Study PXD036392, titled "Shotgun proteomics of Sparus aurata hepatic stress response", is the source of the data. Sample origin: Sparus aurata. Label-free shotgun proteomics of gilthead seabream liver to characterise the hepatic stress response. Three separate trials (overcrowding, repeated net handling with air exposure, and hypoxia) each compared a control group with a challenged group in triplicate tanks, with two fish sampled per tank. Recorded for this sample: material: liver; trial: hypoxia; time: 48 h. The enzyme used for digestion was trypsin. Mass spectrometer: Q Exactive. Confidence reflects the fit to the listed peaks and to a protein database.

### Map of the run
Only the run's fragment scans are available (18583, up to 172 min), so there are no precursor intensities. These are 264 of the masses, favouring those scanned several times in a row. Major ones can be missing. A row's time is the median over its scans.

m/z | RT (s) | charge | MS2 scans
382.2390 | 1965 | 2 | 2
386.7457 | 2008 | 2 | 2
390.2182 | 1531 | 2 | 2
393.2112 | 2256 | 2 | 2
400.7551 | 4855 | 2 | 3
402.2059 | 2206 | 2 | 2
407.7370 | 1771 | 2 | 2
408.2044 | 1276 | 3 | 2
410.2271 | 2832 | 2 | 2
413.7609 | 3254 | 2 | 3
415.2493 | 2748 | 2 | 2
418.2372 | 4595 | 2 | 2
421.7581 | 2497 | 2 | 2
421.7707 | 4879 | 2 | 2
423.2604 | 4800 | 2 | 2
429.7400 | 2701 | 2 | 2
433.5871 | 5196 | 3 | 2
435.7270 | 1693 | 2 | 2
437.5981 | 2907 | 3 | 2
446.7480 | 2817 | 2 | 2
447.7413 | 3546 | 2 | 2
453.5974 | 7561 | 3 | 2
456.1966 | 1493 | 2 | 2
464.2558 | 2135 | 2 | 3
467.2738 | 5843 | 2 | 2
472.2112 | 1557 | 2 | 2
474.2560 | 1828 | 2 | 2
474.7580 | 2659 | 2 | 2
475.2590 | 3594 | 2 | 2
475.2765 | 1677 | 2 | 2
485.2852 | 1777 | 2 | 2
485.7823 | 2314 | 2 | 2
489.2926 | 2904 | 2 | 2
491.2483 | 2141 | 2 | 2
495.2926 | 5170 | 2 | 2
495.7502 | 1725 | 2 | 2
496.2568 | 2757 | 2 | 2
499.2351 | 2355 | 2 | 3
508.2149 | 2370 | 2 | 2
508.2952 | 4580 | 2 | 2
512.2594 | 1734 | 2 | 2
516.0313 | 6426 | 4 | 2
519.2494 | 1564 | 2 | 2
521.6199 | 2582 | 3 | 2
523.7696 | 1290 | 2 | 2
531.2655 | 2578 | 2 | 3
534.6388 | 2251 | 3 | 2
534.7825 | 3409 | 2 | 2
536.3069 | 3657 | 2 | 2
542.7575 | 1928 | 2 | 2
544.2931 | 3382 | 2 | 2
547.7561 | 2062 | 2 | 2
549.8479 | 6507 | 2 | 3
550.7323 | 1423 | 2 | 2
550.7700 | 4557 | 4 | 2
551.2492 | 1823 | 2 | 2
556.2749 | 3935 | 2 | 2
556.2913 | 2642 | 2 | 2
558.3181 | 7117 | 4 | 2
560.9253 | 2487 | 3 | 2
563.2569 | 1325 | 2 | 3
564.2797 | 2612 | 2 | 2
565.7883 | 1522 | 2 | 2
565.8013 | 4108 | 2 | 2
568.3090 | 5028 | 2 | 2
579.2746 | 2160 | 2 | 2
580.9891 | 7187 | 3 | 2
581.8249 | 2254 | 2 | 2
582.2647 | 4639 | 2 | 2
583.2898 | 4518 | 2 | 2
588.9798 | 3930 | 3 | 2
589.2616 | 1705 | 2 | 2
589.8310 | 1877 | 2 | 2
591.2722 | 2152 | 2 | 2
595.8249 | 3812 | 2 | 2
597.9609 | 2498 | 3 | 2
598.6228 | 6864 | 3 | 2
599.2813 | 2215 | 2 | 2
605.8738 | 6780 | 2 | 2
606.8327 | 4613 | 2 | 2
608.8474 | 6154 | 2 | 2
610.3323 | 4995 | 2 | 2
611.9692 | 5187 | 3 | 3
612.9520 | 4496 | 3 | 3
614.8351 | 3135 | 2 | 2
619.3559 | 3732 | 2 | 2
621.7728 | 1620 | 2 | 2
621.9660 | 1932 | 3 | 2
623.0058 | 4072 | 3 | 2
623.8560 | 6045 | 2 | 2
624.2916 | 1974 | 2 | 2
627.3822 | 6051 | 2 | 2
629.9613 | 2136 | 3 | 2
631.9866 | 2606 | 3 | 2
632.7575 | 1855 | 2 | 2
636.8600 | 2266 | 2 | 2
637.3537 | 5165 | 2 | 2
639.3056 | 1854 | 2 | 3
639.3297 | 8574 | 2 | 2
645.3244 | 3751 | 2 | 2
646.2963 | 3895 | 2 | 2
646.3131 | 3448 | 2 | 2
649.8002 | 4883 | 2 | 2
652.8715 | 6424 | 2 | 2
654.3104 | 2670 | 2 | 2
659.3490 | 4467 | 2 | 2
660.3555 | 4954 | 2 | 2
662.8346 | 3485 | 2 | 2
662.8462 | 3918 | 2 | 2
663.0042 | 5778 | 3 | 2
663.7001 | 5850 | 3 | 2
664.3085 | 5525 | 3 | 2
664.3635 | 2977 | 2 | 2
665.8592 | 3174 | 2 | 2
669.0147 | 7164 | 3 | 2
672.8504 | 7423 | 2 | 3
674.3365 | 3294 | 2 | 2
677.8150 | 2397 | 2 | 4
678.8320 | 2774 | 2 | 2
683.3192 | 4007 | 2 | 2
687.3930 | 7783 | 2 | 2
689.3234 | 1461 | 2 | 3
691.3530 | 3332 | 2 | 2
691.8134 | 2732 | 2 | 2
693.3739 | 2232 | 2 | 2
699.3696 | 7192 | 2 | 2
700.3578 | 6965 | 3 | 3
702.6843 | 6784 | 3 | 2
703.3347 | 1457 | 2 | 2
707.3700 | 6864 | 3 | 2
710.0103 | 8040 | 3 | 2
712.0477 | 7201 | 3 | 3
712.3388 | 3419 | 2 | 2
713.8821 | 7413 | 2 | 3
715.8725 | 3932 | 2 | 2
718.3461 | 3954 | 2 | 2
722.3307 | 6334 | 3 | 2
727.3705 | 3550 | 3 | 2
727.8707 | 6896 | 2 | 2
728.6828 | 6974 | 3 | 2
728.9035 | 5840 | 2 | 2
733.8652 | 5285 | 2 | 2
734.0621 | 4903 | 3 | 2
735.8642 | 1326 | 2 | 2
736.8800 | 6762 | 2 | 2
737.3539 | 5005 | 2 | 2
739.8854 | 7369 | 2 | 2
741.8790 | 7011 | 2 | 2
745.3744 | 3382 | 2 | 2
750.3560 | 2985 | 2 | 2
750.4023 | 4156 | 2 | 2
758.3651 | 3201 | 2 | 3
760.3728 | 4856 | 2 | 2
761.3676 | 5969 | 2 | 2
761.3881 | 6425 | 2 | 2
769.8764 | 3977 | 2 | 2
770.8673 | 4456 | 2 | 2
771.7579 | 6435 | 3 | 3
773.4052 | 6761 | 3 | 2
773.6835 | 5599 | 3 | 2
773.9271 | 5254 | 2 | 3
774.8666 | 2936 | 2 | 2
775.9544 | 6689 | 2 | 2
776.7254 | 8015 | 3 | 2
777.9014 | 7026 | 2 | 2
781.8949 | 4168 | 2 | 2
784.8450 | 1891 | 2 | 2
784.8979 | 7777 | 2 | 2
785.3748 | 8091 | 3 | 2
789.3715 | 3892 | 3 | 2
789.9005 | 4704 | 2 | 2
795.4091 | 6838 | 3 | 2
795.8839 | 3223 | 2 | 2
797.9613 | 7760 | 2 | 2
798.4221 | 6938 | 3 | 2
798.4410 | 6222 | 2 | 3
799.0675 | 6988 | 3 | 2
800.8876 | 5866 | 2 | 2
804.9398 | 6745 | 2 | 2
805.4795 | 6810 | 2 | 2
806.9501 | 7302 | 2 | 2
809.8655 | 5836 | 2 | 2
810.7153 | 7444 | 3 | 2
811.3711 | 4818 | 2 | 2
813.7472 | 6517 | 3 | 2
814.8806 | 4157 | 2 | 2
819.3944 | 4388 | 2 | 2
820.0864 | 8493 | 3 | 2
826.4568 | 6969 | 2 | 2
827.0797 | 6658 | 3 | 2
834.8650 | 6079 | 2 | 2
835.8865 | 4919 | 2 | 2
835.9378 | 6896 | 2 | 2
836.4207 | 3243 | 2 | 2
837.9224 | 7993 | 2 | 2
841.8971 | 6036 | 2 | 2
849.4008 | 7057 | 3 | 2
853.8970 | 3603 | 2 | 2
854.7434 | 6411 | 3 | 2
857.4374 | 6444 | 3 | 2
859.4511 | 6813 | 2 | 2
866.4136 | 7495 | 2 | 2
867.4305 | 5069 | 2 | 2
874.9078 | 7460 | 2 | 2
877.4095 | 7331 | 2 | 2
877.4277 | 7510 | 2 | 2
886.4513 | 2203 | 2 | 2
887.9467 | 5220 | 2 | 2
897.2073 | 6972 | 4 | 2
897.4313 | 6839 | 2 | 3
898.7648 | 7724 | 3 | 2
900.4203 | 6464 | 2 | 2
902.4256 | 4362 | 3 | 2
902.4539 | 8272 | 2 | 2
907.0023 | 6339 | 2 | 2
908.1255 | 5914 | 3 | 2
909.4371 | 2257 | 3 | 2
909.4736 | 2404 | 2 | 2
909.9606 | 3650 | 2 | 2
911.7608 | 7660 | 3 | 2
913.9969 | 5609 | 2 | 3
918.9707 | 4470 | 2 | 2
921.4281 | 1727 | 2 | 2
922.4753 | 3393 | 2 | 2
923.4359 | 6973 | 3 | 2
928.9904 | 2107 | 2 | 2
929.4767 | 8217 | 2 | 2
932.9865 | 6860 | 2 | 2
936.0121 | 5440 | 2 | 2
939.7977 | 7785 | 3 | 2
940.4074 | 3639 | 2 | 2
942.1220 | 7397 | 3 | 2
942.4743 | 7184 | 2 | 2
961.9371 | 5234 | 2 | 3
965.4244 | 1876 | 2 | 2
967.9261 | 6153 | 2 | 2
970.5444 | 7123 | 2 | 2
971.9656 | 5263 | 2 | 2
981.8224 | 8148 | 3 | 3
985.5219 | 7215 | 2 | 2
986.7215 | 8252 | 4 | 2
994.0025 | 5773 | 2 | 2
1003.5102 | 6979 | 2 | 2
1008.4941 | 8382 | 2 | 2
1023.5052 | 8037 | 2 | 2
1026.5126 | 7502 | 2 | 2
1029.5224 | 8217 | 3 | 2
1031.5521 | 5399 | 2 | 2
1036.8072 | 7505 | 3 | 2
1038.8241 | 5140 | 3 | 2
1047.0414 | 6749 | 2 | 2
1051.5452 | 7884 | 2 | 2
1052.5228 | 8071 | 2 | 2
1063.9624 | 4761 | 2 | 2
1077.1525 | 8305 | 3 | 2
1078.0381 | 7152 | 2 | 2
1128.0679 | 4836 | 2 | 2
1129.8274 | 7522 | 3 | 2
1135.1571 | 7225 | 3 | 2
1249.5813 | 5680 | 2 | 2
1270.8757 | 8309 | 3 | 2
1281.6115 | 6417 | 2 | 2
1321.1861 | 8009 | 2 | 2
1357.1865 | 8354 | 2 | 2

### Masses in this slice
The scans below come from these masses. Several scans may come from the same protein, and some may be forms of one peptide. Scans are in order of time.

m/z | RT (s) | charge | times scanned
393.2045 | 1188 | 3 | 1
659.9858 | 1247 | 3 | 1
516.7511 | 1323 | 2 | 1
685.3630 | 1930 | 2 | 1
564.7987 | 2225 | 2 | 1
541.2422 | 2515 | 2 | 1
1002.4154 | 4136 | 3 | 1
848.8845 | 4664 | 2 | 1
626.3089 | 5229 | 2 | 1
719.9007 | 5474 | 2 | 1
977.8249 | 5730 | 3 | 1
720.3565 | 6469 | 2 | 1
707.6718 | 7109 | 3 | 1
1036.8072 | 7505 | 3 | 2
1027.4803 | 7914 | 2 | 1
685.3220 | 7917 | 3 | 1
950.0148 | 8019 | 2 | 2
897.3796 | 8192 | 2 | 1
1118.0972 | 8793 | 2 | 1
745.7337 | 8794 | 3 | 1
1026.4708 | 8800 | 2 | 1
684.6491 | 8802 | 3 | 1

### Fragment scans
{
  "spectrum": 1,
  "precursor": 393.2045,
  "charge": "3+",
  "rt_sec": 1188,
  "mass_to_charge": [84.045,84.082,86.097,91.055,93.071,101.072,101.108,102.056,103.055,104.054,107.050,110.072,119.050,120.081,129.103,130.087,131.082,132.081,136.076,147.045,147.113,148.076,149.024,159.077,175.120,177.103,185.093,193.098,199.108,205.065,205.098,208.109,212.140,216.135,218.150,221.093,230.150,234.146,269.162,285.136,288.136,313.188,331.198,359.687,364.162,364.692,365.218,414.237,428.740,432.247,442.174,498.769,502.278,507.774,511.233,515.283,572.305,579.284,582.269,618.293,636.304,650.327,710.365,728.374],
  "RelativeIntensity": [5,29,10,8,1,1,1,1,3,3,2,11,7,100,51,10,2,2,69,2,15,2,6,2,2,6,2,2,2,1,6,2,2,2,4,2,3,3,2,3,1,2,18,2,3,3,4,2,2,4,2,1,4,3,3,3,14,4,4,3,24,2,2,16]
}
Candidates, best first:
1. YGTKPEHFAK	99%
Assigned peaks: immonium E-H2O at 84.045, immonium K-NH3 at 84.082, immonium K at 101.108, immonium E at 102.056, immonium H at 110.072, immonium F at 120.081, y1-H2O at 129.103, y1-NH3 at 130.087, internal GT-CO at 131.082, immonium Y at 136.076, y1 at 147.113, internal GT at 159.077, a2 at 193.098, internal TK-H2O at 212.140, y2 at 218.150, b2 at 221.093, internal TK at 230.150, internal HF at 285.136, internal PEH at 364.162, y6++ at 364.692, y3 at 365.218, y7++ at 428.740, y9-H2O++ at 498.769, y4 at 502.278, y9++ at 507.774, internal PEHF at 511.233, internal PEHFA at 582.269, y6-H2O at 710.365, y6 at 728.374

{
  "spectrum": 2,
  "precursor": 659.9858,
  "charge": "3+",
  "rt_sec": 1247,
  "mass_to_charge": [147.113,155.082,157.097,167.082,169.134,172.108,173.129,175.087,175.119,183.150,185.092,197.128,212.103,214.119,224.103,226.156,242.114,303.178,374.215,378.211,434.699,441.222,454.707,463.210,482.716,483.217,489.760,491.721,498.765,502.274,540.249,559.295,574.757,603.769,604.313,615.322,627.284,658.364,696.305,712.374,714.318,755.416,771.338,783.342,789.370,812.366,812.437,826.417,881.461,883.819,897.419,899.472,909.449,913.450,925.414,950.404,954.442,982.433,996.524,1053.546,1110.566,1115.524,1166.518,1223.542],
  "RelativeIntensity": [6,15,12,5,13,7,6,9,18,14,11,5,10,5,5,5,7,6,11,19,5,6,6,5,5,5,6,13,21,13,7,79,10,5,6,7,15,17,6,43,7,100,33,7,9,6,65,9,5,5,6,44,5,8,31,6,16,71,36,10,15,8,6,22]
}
Candidates, best first: unassigned

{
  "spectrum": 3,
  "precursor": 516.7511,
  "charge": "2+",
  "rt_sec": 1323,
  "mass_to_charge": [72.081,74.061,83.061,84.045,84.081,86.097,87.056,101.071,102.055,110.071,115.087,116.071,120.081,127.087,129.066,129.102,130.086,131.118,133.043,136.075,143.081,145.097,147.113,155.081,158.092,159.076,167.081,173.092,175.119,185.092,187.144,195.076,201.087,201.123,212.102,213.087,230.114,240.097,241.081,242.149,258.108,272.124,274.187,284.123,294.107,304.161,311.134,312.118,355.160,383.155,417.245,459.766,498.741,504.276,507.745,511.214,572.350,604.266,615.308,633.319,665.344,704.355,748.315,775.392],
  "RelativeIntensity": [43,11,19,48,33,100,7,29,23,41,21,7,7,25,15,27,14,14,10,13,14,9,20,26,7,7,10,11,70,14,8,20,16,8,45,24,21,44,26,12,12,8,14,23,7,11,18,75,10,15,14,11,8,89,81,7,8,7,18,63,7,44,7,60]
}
Candidates, best first:
1. QEAAESLER	99%
Assigned peaks: immonium E-H2O at 84.045, immonium L/I at 86.097, a1 at 101.071, immonium E at 102.055, internal AA-CO at 115.087, internal AA at 143.081, y1-NH3 at 158.092, internal EA-CO at 173.092, y1 at 175.119, internal EA at 201.087, internal SL at 201.123, a2 at 230.114, b2-H2O at 240.097, b2-NH3 at 241.081, b2 at 258.108, internal EAA at 272.124, y2 at 304.161, b3-H2O at 311.134, b3-NH3 at 312.118, b4-NH3 at 383.155, y3 at 417.245, y4 at 504.276, prec-H2O++ at 507.745, b5-H2O at 511.214, y5-H2O at 615.308, y5 at 633.319, y6 at 704.355, y7 at 775.392

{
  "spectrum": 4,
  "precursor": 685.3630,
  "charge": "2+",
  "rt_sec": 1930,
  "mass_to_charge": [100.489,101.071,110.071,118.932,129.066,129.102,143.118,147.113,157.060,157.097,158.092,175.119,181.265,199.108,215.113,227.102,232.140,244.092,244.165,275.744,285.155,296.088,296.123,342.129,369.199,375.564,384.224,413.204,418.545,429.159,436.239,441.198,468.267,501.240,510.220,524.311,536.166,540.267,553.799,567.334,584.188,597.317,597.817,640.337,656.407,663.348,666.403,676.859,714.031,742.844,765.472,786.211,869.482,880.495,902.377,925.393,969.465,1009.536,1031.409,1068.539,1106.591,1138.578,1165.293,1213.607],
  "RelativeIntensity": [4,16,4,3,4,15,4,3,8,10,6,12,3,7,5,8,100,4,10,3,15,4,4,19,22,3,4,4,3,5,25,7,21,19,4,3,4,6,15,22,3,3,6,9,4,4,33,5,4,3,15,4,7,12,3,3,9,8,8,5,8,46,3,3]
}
Candidates, best first:
1. GVQVDTLRPGDGR	99%
Assigned peaks: immonium Q at 101.071, a2 at 129.102, b2 at 157.097, y1-NH3 at 158.092, y1 at 175.119, y2-NH3 at 215.113, y2 at 232.140, b3 at 285.155, b4 at 384.224, y8++ at 436.239, y5 at 501.240, b8 at 869.482, y9-NH3 at 969.465, y10-NH3 at 1068.539, b11 at 1138.578
Probable co-eluting peptide: SSSPEDVVVVHGR, 2+, precursor 684.35. Ions: y3 at 369.199, y4 at 468.267, y5 at 567.334, y6 at 666.403, y7 at 765.472, y8 at 880.495, y9 at 1009.536, y10 at 1106.591

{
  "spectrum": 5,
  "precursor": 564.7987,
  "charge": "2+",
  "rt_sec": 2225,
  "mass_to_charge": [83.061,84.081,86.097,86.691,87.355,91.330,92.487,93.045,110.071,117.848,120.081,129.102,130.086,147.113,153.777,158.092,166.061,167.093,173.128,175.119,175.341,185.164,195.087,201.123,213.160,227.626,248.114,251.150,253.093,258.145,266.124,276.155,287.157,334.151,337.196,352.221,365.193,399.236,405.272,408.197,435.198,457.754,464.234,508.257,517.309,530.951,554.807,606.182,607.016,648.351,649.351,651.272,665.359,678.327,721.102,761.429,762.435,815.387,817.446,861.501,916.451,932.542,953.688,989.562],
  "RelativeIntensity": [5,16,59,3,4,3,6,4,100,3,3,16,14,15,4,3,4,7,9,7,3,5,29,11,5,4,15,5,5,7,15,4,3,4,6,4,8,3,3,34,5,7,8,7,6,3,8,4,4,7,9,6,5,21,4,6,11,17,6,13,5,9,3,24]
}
Candidates, best first:
1. LSIHDVTSEK	99%
Assigned peaks: immonium K-NH3 at 84.081, immonium L/I at 86.097, immonium H at 110.071, y1-H2O at 129.102, y1-NH3 at 130.086, y1 at 147.113, a2 at 173.128, b2 at 201.123, internal IH at 251.150, internal HD at 253.093, y2-H2O at 258.145, y2 at 276.155, y7++ at 408.197, y4 at 464.234, y9++ at 508.257, b6 at 665.359, y6 at 678.327, y7 at 815.387
Probable co-eluting peptide: HGAVIMTGIAR, 2+, precursor 563.31. Ions: y1 at 175.119, b2 at 195.087, b3 at 266.124, b4 at 365.193, y5 at 517.309, y6 at 648.351, y7 at 761.429

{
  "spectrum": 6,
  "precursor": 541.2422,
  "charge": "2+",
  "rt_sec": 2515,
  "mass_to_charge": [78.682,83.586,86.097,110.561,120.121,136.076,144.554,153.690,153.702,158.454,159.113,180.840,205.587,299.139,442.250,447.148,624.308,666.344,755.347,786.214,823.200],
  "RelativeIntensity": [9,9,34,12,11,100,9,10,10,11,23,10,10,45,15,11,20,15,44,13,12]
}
Candidates, best first:
1. YYMGGAYTR	90%
Assigned peaks: immonium Y at 136.076, a2 at 299.139, y6 at 624.308, y7 at 755.347

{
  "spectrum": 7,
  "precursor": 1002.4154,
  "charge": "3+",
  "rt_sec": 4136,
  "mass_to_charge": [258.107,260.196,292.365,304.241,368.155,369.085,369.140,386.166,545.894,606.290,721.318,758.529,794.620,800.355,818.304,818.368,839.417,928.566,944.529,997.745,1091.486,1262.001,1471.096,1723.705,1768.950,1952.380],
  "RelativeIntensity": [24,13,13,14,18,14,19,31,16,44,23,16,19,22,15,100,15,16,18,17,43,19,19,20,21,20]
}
Candidates, best first:
1. QEQPESGGC(+57.02)THASEEMGVLC(+57.02)PN(+0.98)GC(+57.02)ELK	90%
Assigned peaks: b2 at 258.107, y2 at 260.196, b3-H2O at 368.155, b3-NH3 at 369.140, b3 at 386.166, y5 at 606.290, y6 at 721.318, y7-H2O at 800.355, y7 at 818.368, y9 at 1091.486, y23++ at 1262.001

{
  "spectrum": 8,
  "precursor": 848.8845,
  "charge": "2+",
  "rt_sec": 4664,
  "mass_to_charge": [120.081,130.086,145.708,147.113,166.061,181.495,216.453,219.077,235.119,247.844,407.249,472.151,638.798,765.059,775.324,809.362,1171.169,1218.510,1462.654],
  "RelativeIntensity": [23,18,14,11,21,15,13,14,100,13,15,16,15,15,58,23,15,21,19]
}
Candidates, best first:
1. PHLMSQDIPDDWDK	90%
Assigned peaks: y1-NH3 at 130.086, y1 at 147.113, internal MS at 219.077, b2 at 235.119, y6 at 775.324, b7 at 809.362, y12 at 1462.654

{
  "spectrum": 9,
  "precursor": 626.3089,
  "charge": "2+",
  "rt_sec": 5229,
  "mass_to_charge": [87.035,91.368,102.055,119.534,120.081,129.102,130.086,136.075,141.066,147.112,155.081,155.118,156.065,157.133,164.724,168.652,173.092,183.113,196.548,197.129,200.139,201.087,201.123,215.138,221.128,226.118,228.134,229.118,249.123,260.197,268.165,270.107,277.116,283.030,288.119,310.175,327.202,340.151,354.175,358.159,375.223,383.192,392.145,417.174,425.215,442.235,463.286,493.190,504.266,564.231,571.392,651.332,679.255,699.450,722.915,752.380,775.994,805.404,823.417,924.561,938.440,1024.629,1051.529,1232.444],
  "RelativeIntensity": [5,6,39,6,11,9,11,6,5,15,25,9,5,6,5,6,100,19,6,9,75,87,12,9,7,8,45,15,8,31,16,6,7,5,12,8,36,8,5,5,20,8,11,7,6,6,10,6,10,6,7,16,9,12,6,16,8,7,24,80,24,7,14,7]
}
Candidates, best first:
1. AELDATFEDLK	99%
Assigned peaks: immonium E at 102.055, immonium F at 120.081, y1-H2O at 129.102, y1-NH3 at 130.086, y1 at 147.112, a2 at 173.092, b2 at 201.087, y2 at 260.197, internal DAT-H2O at 270.107, internal DAT at 288.119, internal ELD-H2O at 340.151, internal ELD at 358.159, y3 at 375.223, internal FED at 392.145, internal TFED at 493.190, y4 at 504.266, y5 at 651.332, y6 at 752.380, y7-H2O at 805.404, y7 at 823.417, y8 at 938.440, y9 at 1051.529
Probable co-eluting peptide: NLVPQQALVLR, 2+, precursor 625.88. Ions: b2 at 228.134, b3 at 327.202, y5 at 571.392, y6 at 699.450, y8 at 924.561

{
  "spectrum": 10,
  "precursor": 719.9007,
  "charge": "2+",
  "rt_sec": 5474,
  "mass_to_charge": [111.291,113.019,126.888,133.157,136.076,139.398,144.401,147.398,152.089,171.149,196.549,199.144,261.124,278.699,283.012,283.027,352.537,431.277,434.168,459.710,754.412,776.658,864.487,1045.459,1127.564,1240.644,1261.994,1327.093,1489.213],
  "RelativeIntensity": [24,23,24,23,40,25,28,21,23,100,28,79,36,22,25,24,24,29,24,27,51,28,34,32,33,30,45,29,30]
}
Candidates, best first:
1. VVLSNATPYVTFK	90%
Assigned peaks: immonium Y at 136.076, a2 at 171.149, b2 at 199.144, y6 at 754.412, y10 at 1127.564, y11 at 1240.644

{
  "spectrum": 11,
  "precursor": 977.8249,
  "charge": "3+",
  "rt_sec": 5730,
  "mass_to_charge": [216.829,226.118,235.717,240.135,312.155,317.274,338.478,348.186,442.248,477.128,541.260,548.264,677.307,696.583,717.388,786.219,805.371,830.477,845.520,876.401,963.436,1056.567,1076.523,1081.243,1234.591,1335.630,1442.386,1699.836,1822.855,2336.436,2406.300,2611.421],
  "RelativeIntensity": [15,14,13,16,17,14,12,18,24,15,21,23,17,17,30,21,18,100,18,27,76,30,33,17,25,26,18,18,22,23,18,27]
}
Candidates, best first:
1. KFQALQ(+0.98)IPEPVDTQTSAISAQEAESNK	45%
2. KFQ(+0.98)ALQIPEPVDTQTSAISAQEAESNK	40%
3. none of these	15%
Localization is not certain.
Assigned peaks (top candidate): internal PVD at 312.155, y3 at 348.186, internal PVDTQ at 541.260, y5 at 548.264, y6 at 677.307, b6 at 717.388, y7 at 805.371, b7 at 830.477, y8 at 876.401, y9 at 963.436, b9 at 1056.567, y10 at 1076.523, y12 at 1234.591, y13 at 1335.630

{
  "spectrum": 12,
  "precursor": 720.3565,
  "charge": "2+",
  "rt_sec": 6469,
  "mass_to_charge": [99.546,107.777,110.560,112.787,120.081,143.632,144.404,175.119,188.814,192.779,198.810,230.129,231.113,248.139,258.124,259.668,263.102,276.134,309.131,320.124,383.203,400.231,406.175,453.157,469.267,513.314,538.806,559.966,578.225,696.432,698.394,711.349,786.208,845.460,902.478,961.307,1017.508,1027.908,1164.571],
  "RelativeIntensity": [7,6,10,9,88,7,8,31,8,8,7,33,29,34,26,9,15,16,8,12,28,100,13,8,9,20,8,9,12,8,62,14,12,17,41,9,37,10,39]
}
Candidates, best first:
1. QFFDGFGQIPQR	99%
Assigned peaks: immonium F at 120.081, y1 at 175.119, a2 at 248.139, b2-H2O at 258.124, internal FD at 263.102, b2 at 276.134, internal FDG at 320.124, y3-NH3 at 383.203, y3 at 400.231, b3-NH3 at 406.175, y4 at 513.314, b5-NH3 at 578.225, y6 at 698.394, prec-H2O++ at 711.349, y7 at 845.460, y8 at 902.478, y9 at 1017.508, y10 at 1164.571

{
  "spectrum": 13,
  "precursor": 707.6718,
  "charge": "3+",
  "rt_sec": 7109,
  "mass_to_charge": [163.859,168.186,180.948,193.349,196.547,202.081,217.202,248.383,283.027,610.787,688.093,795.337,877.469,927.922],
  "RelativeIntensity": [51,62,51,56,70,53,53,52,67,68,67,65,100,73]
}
Candidates, best first:
1. NSYYGAESASITPLEDLYK	60%
2. none of these	40%
Assigned peaks: b2 at 202.081, y7 at 877.469

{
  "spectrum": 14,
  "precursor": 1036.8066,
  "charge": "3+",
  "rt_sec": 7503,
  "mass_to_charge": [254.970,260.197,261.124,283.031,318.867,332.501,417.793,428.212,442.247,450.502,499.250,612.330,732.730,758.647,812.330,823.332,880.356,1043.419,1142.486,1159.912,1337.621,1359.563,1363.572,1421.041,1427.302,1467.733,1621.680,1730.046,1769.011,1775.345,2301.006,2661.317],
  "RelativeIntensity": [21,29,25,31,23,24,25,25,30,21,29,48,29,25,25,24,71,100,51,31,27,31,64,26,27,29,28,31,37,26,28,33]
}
Candidates, best first:
1. ALADAGIPYSSIEQAC(+57.02)VGYVYGDSTC(+57.02)GQR	90%
Assigned peaks: b6 at 499.250, b7 at 612.330, y7 at 823.332, y8 at 880.356, y9 at 1043.419, y10 at 1142.486, y14 at 1621.680

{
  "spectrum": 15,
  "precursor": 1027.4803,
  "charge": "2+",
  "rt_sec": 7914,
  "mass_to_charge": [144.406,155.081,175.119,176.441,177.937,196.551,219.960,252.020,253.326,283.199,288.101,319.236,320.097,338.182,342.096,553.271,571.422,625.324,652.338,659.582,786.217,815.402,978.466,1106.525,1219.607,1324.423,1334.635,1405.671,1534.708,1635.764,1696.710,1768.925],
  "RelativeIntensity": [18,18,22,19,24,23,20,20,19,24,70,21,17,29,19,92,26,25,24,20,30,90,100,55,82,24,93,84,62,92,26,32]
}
Candidates, best first:
1. SSMLTEADLQYYVSQYR	99%
Assigned peaks: y1 at 175.119, b3-H2O at 288.101, y2 at 338.182, y4 at 553.271, y5 at 652.338, y6 at 815.402, y7 at 978.466, y8 at 1106.525, y9 at 1219.607, y10 at 1334.635, y11 at 1405.671, y12 at 1534.708, y13 at 1635.764

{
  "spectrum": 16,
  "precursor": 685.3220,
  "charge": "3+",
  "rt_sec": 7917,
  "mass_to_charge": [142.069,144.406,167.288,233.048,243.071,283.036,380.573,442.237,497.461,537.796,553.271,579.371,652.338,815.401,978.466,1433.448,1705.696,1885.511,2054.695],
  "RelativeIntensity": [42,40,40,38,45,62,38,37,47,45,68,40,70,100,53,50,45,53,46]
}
Same neutral mass as scan 15, in a different charge state and at about the same time. Recurring here: that scan's y4, y5, y6 and y7.
Candidates, best first:
1. SSMLTEADLQYYVSQYR	90%
Assigned peaks: y4 at 553.271, y5 at 652.338, y6 at 815.401, y7 at 978.466

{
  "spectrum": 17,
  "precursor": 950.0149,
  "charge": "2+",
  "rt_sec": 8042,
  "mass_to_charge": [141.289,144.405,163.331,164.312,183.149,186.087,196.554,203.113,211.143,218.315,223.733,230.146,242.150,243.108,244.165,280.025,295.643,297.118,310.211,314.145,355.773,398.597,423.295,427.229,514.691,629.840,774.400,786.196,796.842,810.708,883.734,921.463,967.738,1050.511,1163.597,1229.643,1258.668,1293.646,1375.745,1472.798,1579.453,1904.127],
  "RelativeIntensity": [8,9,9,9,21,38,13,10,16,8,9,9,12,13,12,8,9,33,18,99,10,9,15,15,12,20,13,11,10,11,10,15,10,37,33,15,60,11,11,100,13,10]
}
Candidates, best first:
1. ANQLPLVIEFTEQTAPK	99%
Assigned peaks: internal LP-CO at 183.149, b2 at 186.087, internal LP at 211.143, internal QL at 242.150, internal NQ at 243.108, y2 at 244.165, b3-NH3 at 297.118, internal PLV at 310.211, b3 at 314.145, internal LPLV at 423.295, b4 at 427.229, y7 at 774.400, y8 at 921.463, y9 at 1050.511, y10 at 1163.597, y12 at 1375.745, y13 at 1472.798

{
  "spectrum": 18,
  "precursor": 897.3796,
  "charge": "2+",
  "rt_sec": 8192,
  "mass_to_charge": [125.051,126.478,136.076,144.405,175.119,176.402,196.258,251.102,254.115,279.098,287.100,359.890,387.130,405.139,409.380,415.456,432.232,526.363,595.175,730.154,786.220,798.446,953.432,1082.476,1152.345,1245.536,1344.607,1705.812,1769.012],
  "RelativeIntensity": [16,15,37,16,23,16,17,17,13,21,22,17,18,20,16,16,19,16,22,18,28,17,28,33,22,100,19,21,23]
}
Candidates, best first:
1. YDGNVYENMFEWAR	99%
Assigned peaks: immonium Y at 136.076, y1 at 175.119, a2 at 251.102, b2 at 279.098, internal DGN at 287.100, y3 at 432.232, y7 at 953.432, y8 at 1082.476, y9 at 1245.536, y10 at 1344.607

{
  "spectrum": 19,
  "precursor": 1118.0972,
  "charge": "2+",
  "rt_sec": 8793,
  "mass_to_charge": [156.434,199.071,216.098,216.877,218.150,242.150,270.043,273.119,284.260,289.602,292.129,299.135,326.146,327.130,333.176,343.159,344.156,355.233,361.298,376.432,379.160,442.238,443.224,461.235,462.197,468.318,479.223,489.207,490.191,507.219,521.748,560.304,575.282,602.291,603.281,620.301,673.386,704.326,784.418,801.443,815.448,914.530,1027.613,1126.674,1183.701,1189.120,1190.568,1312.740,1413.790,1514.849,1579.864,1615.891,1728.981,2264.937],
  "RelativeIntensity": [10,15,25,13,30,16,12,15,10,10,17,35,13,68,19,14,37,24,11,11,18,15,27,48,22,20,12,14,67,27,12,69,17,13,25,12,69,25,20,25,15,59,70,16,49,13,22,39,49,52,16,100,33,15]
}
Candidates, best first:
1. QSGAYLTTTEGVLLQLVQDAK	99%
Assigned peaks: b2-NH3 at 199.071, b2 at 216.098, y2 at 218.150, internal LQ at 242.150, b3 at 273.119, internal GAY at 292.129, b4-H2O at 326.146, b4-NH3 at 327.130, y3 at 333.176, internal VQD at 343.159, b4 at 344.156, internal LLQ at 355.233, internal SGAY at 379.160, y4-H2O at 443.224, y4 at 461.235, internal LLQL at 468.318, a5 at 479.223, b5-H2O at 489.207, b5-NH3 at 490.191, b5 at 507.219, y5 at 560.304, b6-H2O at 602.291, b6-NH3 at 603.281, b6 at 620.301, y6 at 673.386, b7-NH3 at 704.326, y7-NH3 at 784.418, y7 at 801.443, y8 at 914.530, y9 at 1027.613, y10 at 1126.674, y11 at 1183.701, b12-H2O at 1190.568, y12 at 1312.740, y13 at 1413.790, y14 at 1514.849, y15 at 1615.891, y16 at 1728.981

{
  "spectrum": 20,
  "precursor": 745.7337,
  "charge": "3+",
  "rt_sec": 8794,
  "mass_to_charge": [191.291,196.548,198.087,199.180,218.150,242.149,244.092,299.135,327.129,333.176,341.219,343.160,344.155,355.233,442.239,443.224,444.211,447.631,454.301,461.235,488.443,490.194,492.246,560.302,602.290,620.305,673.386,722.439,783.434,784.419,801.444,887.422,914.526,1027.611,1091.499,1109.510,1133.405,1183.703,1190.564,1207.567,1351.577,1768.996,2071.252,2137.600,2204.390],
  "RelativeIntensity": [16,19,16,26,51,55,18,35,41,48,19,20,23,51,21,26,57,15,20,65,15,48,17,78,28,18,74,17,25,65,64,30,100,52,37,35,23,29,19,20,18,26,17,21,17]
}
Same neutral mass as scan 19, at another charge and at about the same time. Recurring here: that scan's y3, y4, y5, y6, y7, y8, y9 and y11.
Candidates, best first:
1. QSGAYLTTTEGVLLQLVQDAK	99%
Assigned peaks: b2-H2O at 198.087, y2 at 218.150, internal LQ at 242.149, internal QD at 244.092, b4-NH3 at 327.129, y3 at 333.176, internal QLV at 341.219, internal VQD at 343.160, b4 at 344.155, internal LLQ at 355.233, y4-H2O at 443.224, y4-NH3 at 444.211, internal VLLQ at 454.301, y4 at 461.235, b5-NH3 at 490.194, y5 at 560.302, b6-H2O at 602.290, b6 at 620.305, y6 at 673.386, y7-H2O at 783.434, y7-NH3 at 784.419, y7 at 801.444, y8 at 914.526, y9 at 1027.611, b11-H2O at 1091.499, b11 at 1109.510, y11 at 1183.703, b12-H2O at 1190.564

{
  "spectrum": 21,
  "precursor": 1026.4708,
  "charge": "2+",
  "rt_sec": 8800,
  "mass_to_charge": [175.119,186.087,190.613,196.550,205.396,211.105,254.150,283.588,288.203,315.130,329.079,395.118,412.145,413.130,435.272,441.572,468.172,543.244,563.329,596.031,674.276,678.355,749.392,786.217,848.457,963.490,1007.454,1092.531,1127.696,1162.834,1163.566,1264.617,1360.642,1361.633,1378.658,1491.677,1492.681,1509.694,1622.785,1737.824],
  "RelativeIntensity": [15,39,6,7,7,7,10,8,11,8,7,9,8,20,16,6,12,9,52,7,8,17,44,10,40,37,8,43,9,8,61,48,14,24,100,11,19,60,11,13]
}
Candidates, best first:
1. GQEDLMNTAEDVADQFLR	99%
Assigned peaks: y1 at 175.119, b2 at 186.087, y2 at 288.203, b3 at 315.130, b4-H2O at 412.145, b4-NH3 at 413.130, y3 at 435.272, b5 at 543.244, y4 at 563.329, b6 at 674.276, y5 at 678.355, y6 at 749.392, y7 at 848.457, y8 at 963.490, y9 at 1092.531, y10 at 1163.566, y11 at 1264.617, y12-H2O at 1360.642, y12-NH3 at 1361.633, y12 at 1378.658, y13-H2O at 1491.677, y13-NH3 at 1492.681, y13 at 1509.694, y14 at 1622.785, y15 at 1737.824

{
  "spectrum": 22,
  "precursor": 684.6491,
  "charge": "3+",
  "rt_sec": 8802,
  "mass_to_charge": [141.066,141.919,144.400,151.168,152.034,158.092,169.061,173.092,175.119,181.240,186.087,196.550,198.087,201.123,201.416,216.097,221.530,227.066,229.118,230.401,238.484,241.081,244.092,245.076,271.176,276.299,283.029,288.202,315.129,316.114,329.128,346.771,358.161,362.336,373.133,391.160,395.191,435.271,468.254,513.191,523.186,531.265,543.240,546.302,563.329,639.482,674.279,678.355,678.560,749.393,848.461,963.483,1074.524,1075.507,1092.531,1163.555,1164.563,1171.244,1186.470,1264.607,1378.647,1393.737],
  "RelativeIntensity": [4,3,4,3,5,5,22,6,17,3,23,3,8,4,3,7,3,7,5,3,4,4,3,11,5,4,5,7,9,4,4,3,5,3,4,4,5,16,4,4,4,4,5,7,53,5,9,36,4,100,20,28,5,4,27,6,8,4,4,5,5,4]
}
Same neutral mass as scan 21, in a different charge state and at about the same time. The peaks in common include that scan's y4, y5, y6, y7, y8, y9, y11 and y12.
Candidates, best first:
1. GQEDLMNTAEDVADQFLR	99%
Assigned peaks: a2 at 158.092, b2-NH3 at 169.061, internal TA at 173.092, y1 at 175.119, b2 at 186.087, internal NT-H2O at 198.087, internal DL-CO at 201.123, internal NT at 216.097, internal ED-H2O at 227.066, internal DL at 229.118, internal DQ at 244.092, internal ED at 245.076, y2-NH3 at 271.176, y2 at 288.202, b3 at 315.129, internal AED at 316.114, internal EDL at 358.161, internal QED at 373.133, internal DQF at 391.160, y3 at 435.271, b5 at 543.240, y4-NH3 at 546.302, y4 at 563.329, b6 at 674.279, y5 at 678.355, y6 at 749.393, y7 at 848.461, y8 at 963.483, y9-H2O at 1074.524, y9-NH3 at 1075.507, y9 at 1092.531, b11-H2O at 1186.470, y11 at 1264.607, y12 at 1378.647

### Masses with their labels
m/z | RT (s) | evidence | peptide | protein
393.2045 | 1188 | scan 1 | YGTKPEHFAK | SCP2
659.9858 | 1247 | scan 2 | not assigned | -
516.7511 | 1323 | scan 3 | QEAAESLER | selenol
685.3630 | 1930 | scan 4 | GVQVDTLRPGDGR | peptidylprolyl isomerase (A0A671TUY9)
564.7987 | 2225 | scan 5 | LSIHDVTSEK | UGT1A1
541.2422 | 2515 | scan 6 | YYMGGAYTR | fgb
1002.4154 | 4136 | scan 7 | QEQPESGGC(+57.02)THASEEMGVLC(+57.02)PN(+0.98)GC(+57.02)ELK | fgb
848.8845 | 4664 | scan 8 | PHLMSQDIPDDWDK | P4HB
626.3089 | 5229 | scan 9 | AELDATFEDLK | UGT1A1
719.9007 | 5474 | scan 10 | VVLSNATPYVTFK | pyroxd2
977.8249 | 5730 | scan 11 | KFQALQ(+0.98)IPEPVDTQTSAISAQEAESNK (site uncertain) | ATP synthase subunit d, mitochondrial (A0A671TY78)
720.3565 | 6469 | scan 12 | QFFDGFGQIPQR | UGT1A1
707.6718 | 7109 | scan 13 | NSYYGAESASITPLEDLYK (uncertain) | GDI2, if the peptide is right
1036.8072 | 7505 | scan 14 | ALADAGIPYSSIEQAC(+57.02)VGYVYGDSTC(+57.02)GQR | SCP2
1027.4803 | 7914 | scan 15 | SSMLTEADLQYYVSQYR | Epoxide hydrolase 2, cytoplasmic (A0A671Z0Y3)
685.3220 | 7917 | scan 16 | SSMLTEADLQYYVSQYR | Epoxide hydrolase 2, cytoplasmic (A0A671Z0Y3)
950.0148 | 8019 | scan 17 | ANQLPLVIEFTEQTAPK | P4HB
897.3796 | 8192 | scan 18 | YDGNVYENMFEWAR | ACOX1
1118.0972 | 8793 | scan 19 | QSGAYLTTTEGVLLQLVQDAK | ISOC2
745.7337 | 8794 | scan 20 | QSGAYLTTTEGVLLQLVQDAK | ISOC2
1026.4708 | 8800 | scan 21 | GQEDLMNTAEDVADQFLR | surf4
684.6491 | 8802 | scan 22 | GQEDLMNTAEDVADQFLR | surf4

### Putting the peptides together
- Scans 1 and 14: 2 peptides of Sterol carrier protein 2 (SCP2, A0A671V0N2). These scans cover residues 66-94 and 194-203 of its 565 residues.
- Scans 5, 9 and 12: 3 peptides of UDP-glucuronosyltransferase (UGT1A1, A0A671XNX3). These scans cover residues 85-95, 320-331 and 412-421 of its 528 residues.
- Scans 6 and 7: 2 peptides of Fibrinogen beta chain (fgb, A0A671UJ46). These scans cover residues 89-115 and 447-455 of its 493 residues.
- Scans 8 and 17: 2 peptides of Protein disulfide-isomerase (P4HB, A0A671TLY7). These scans cover residues 229-245 and 351-364 of its 513 residues.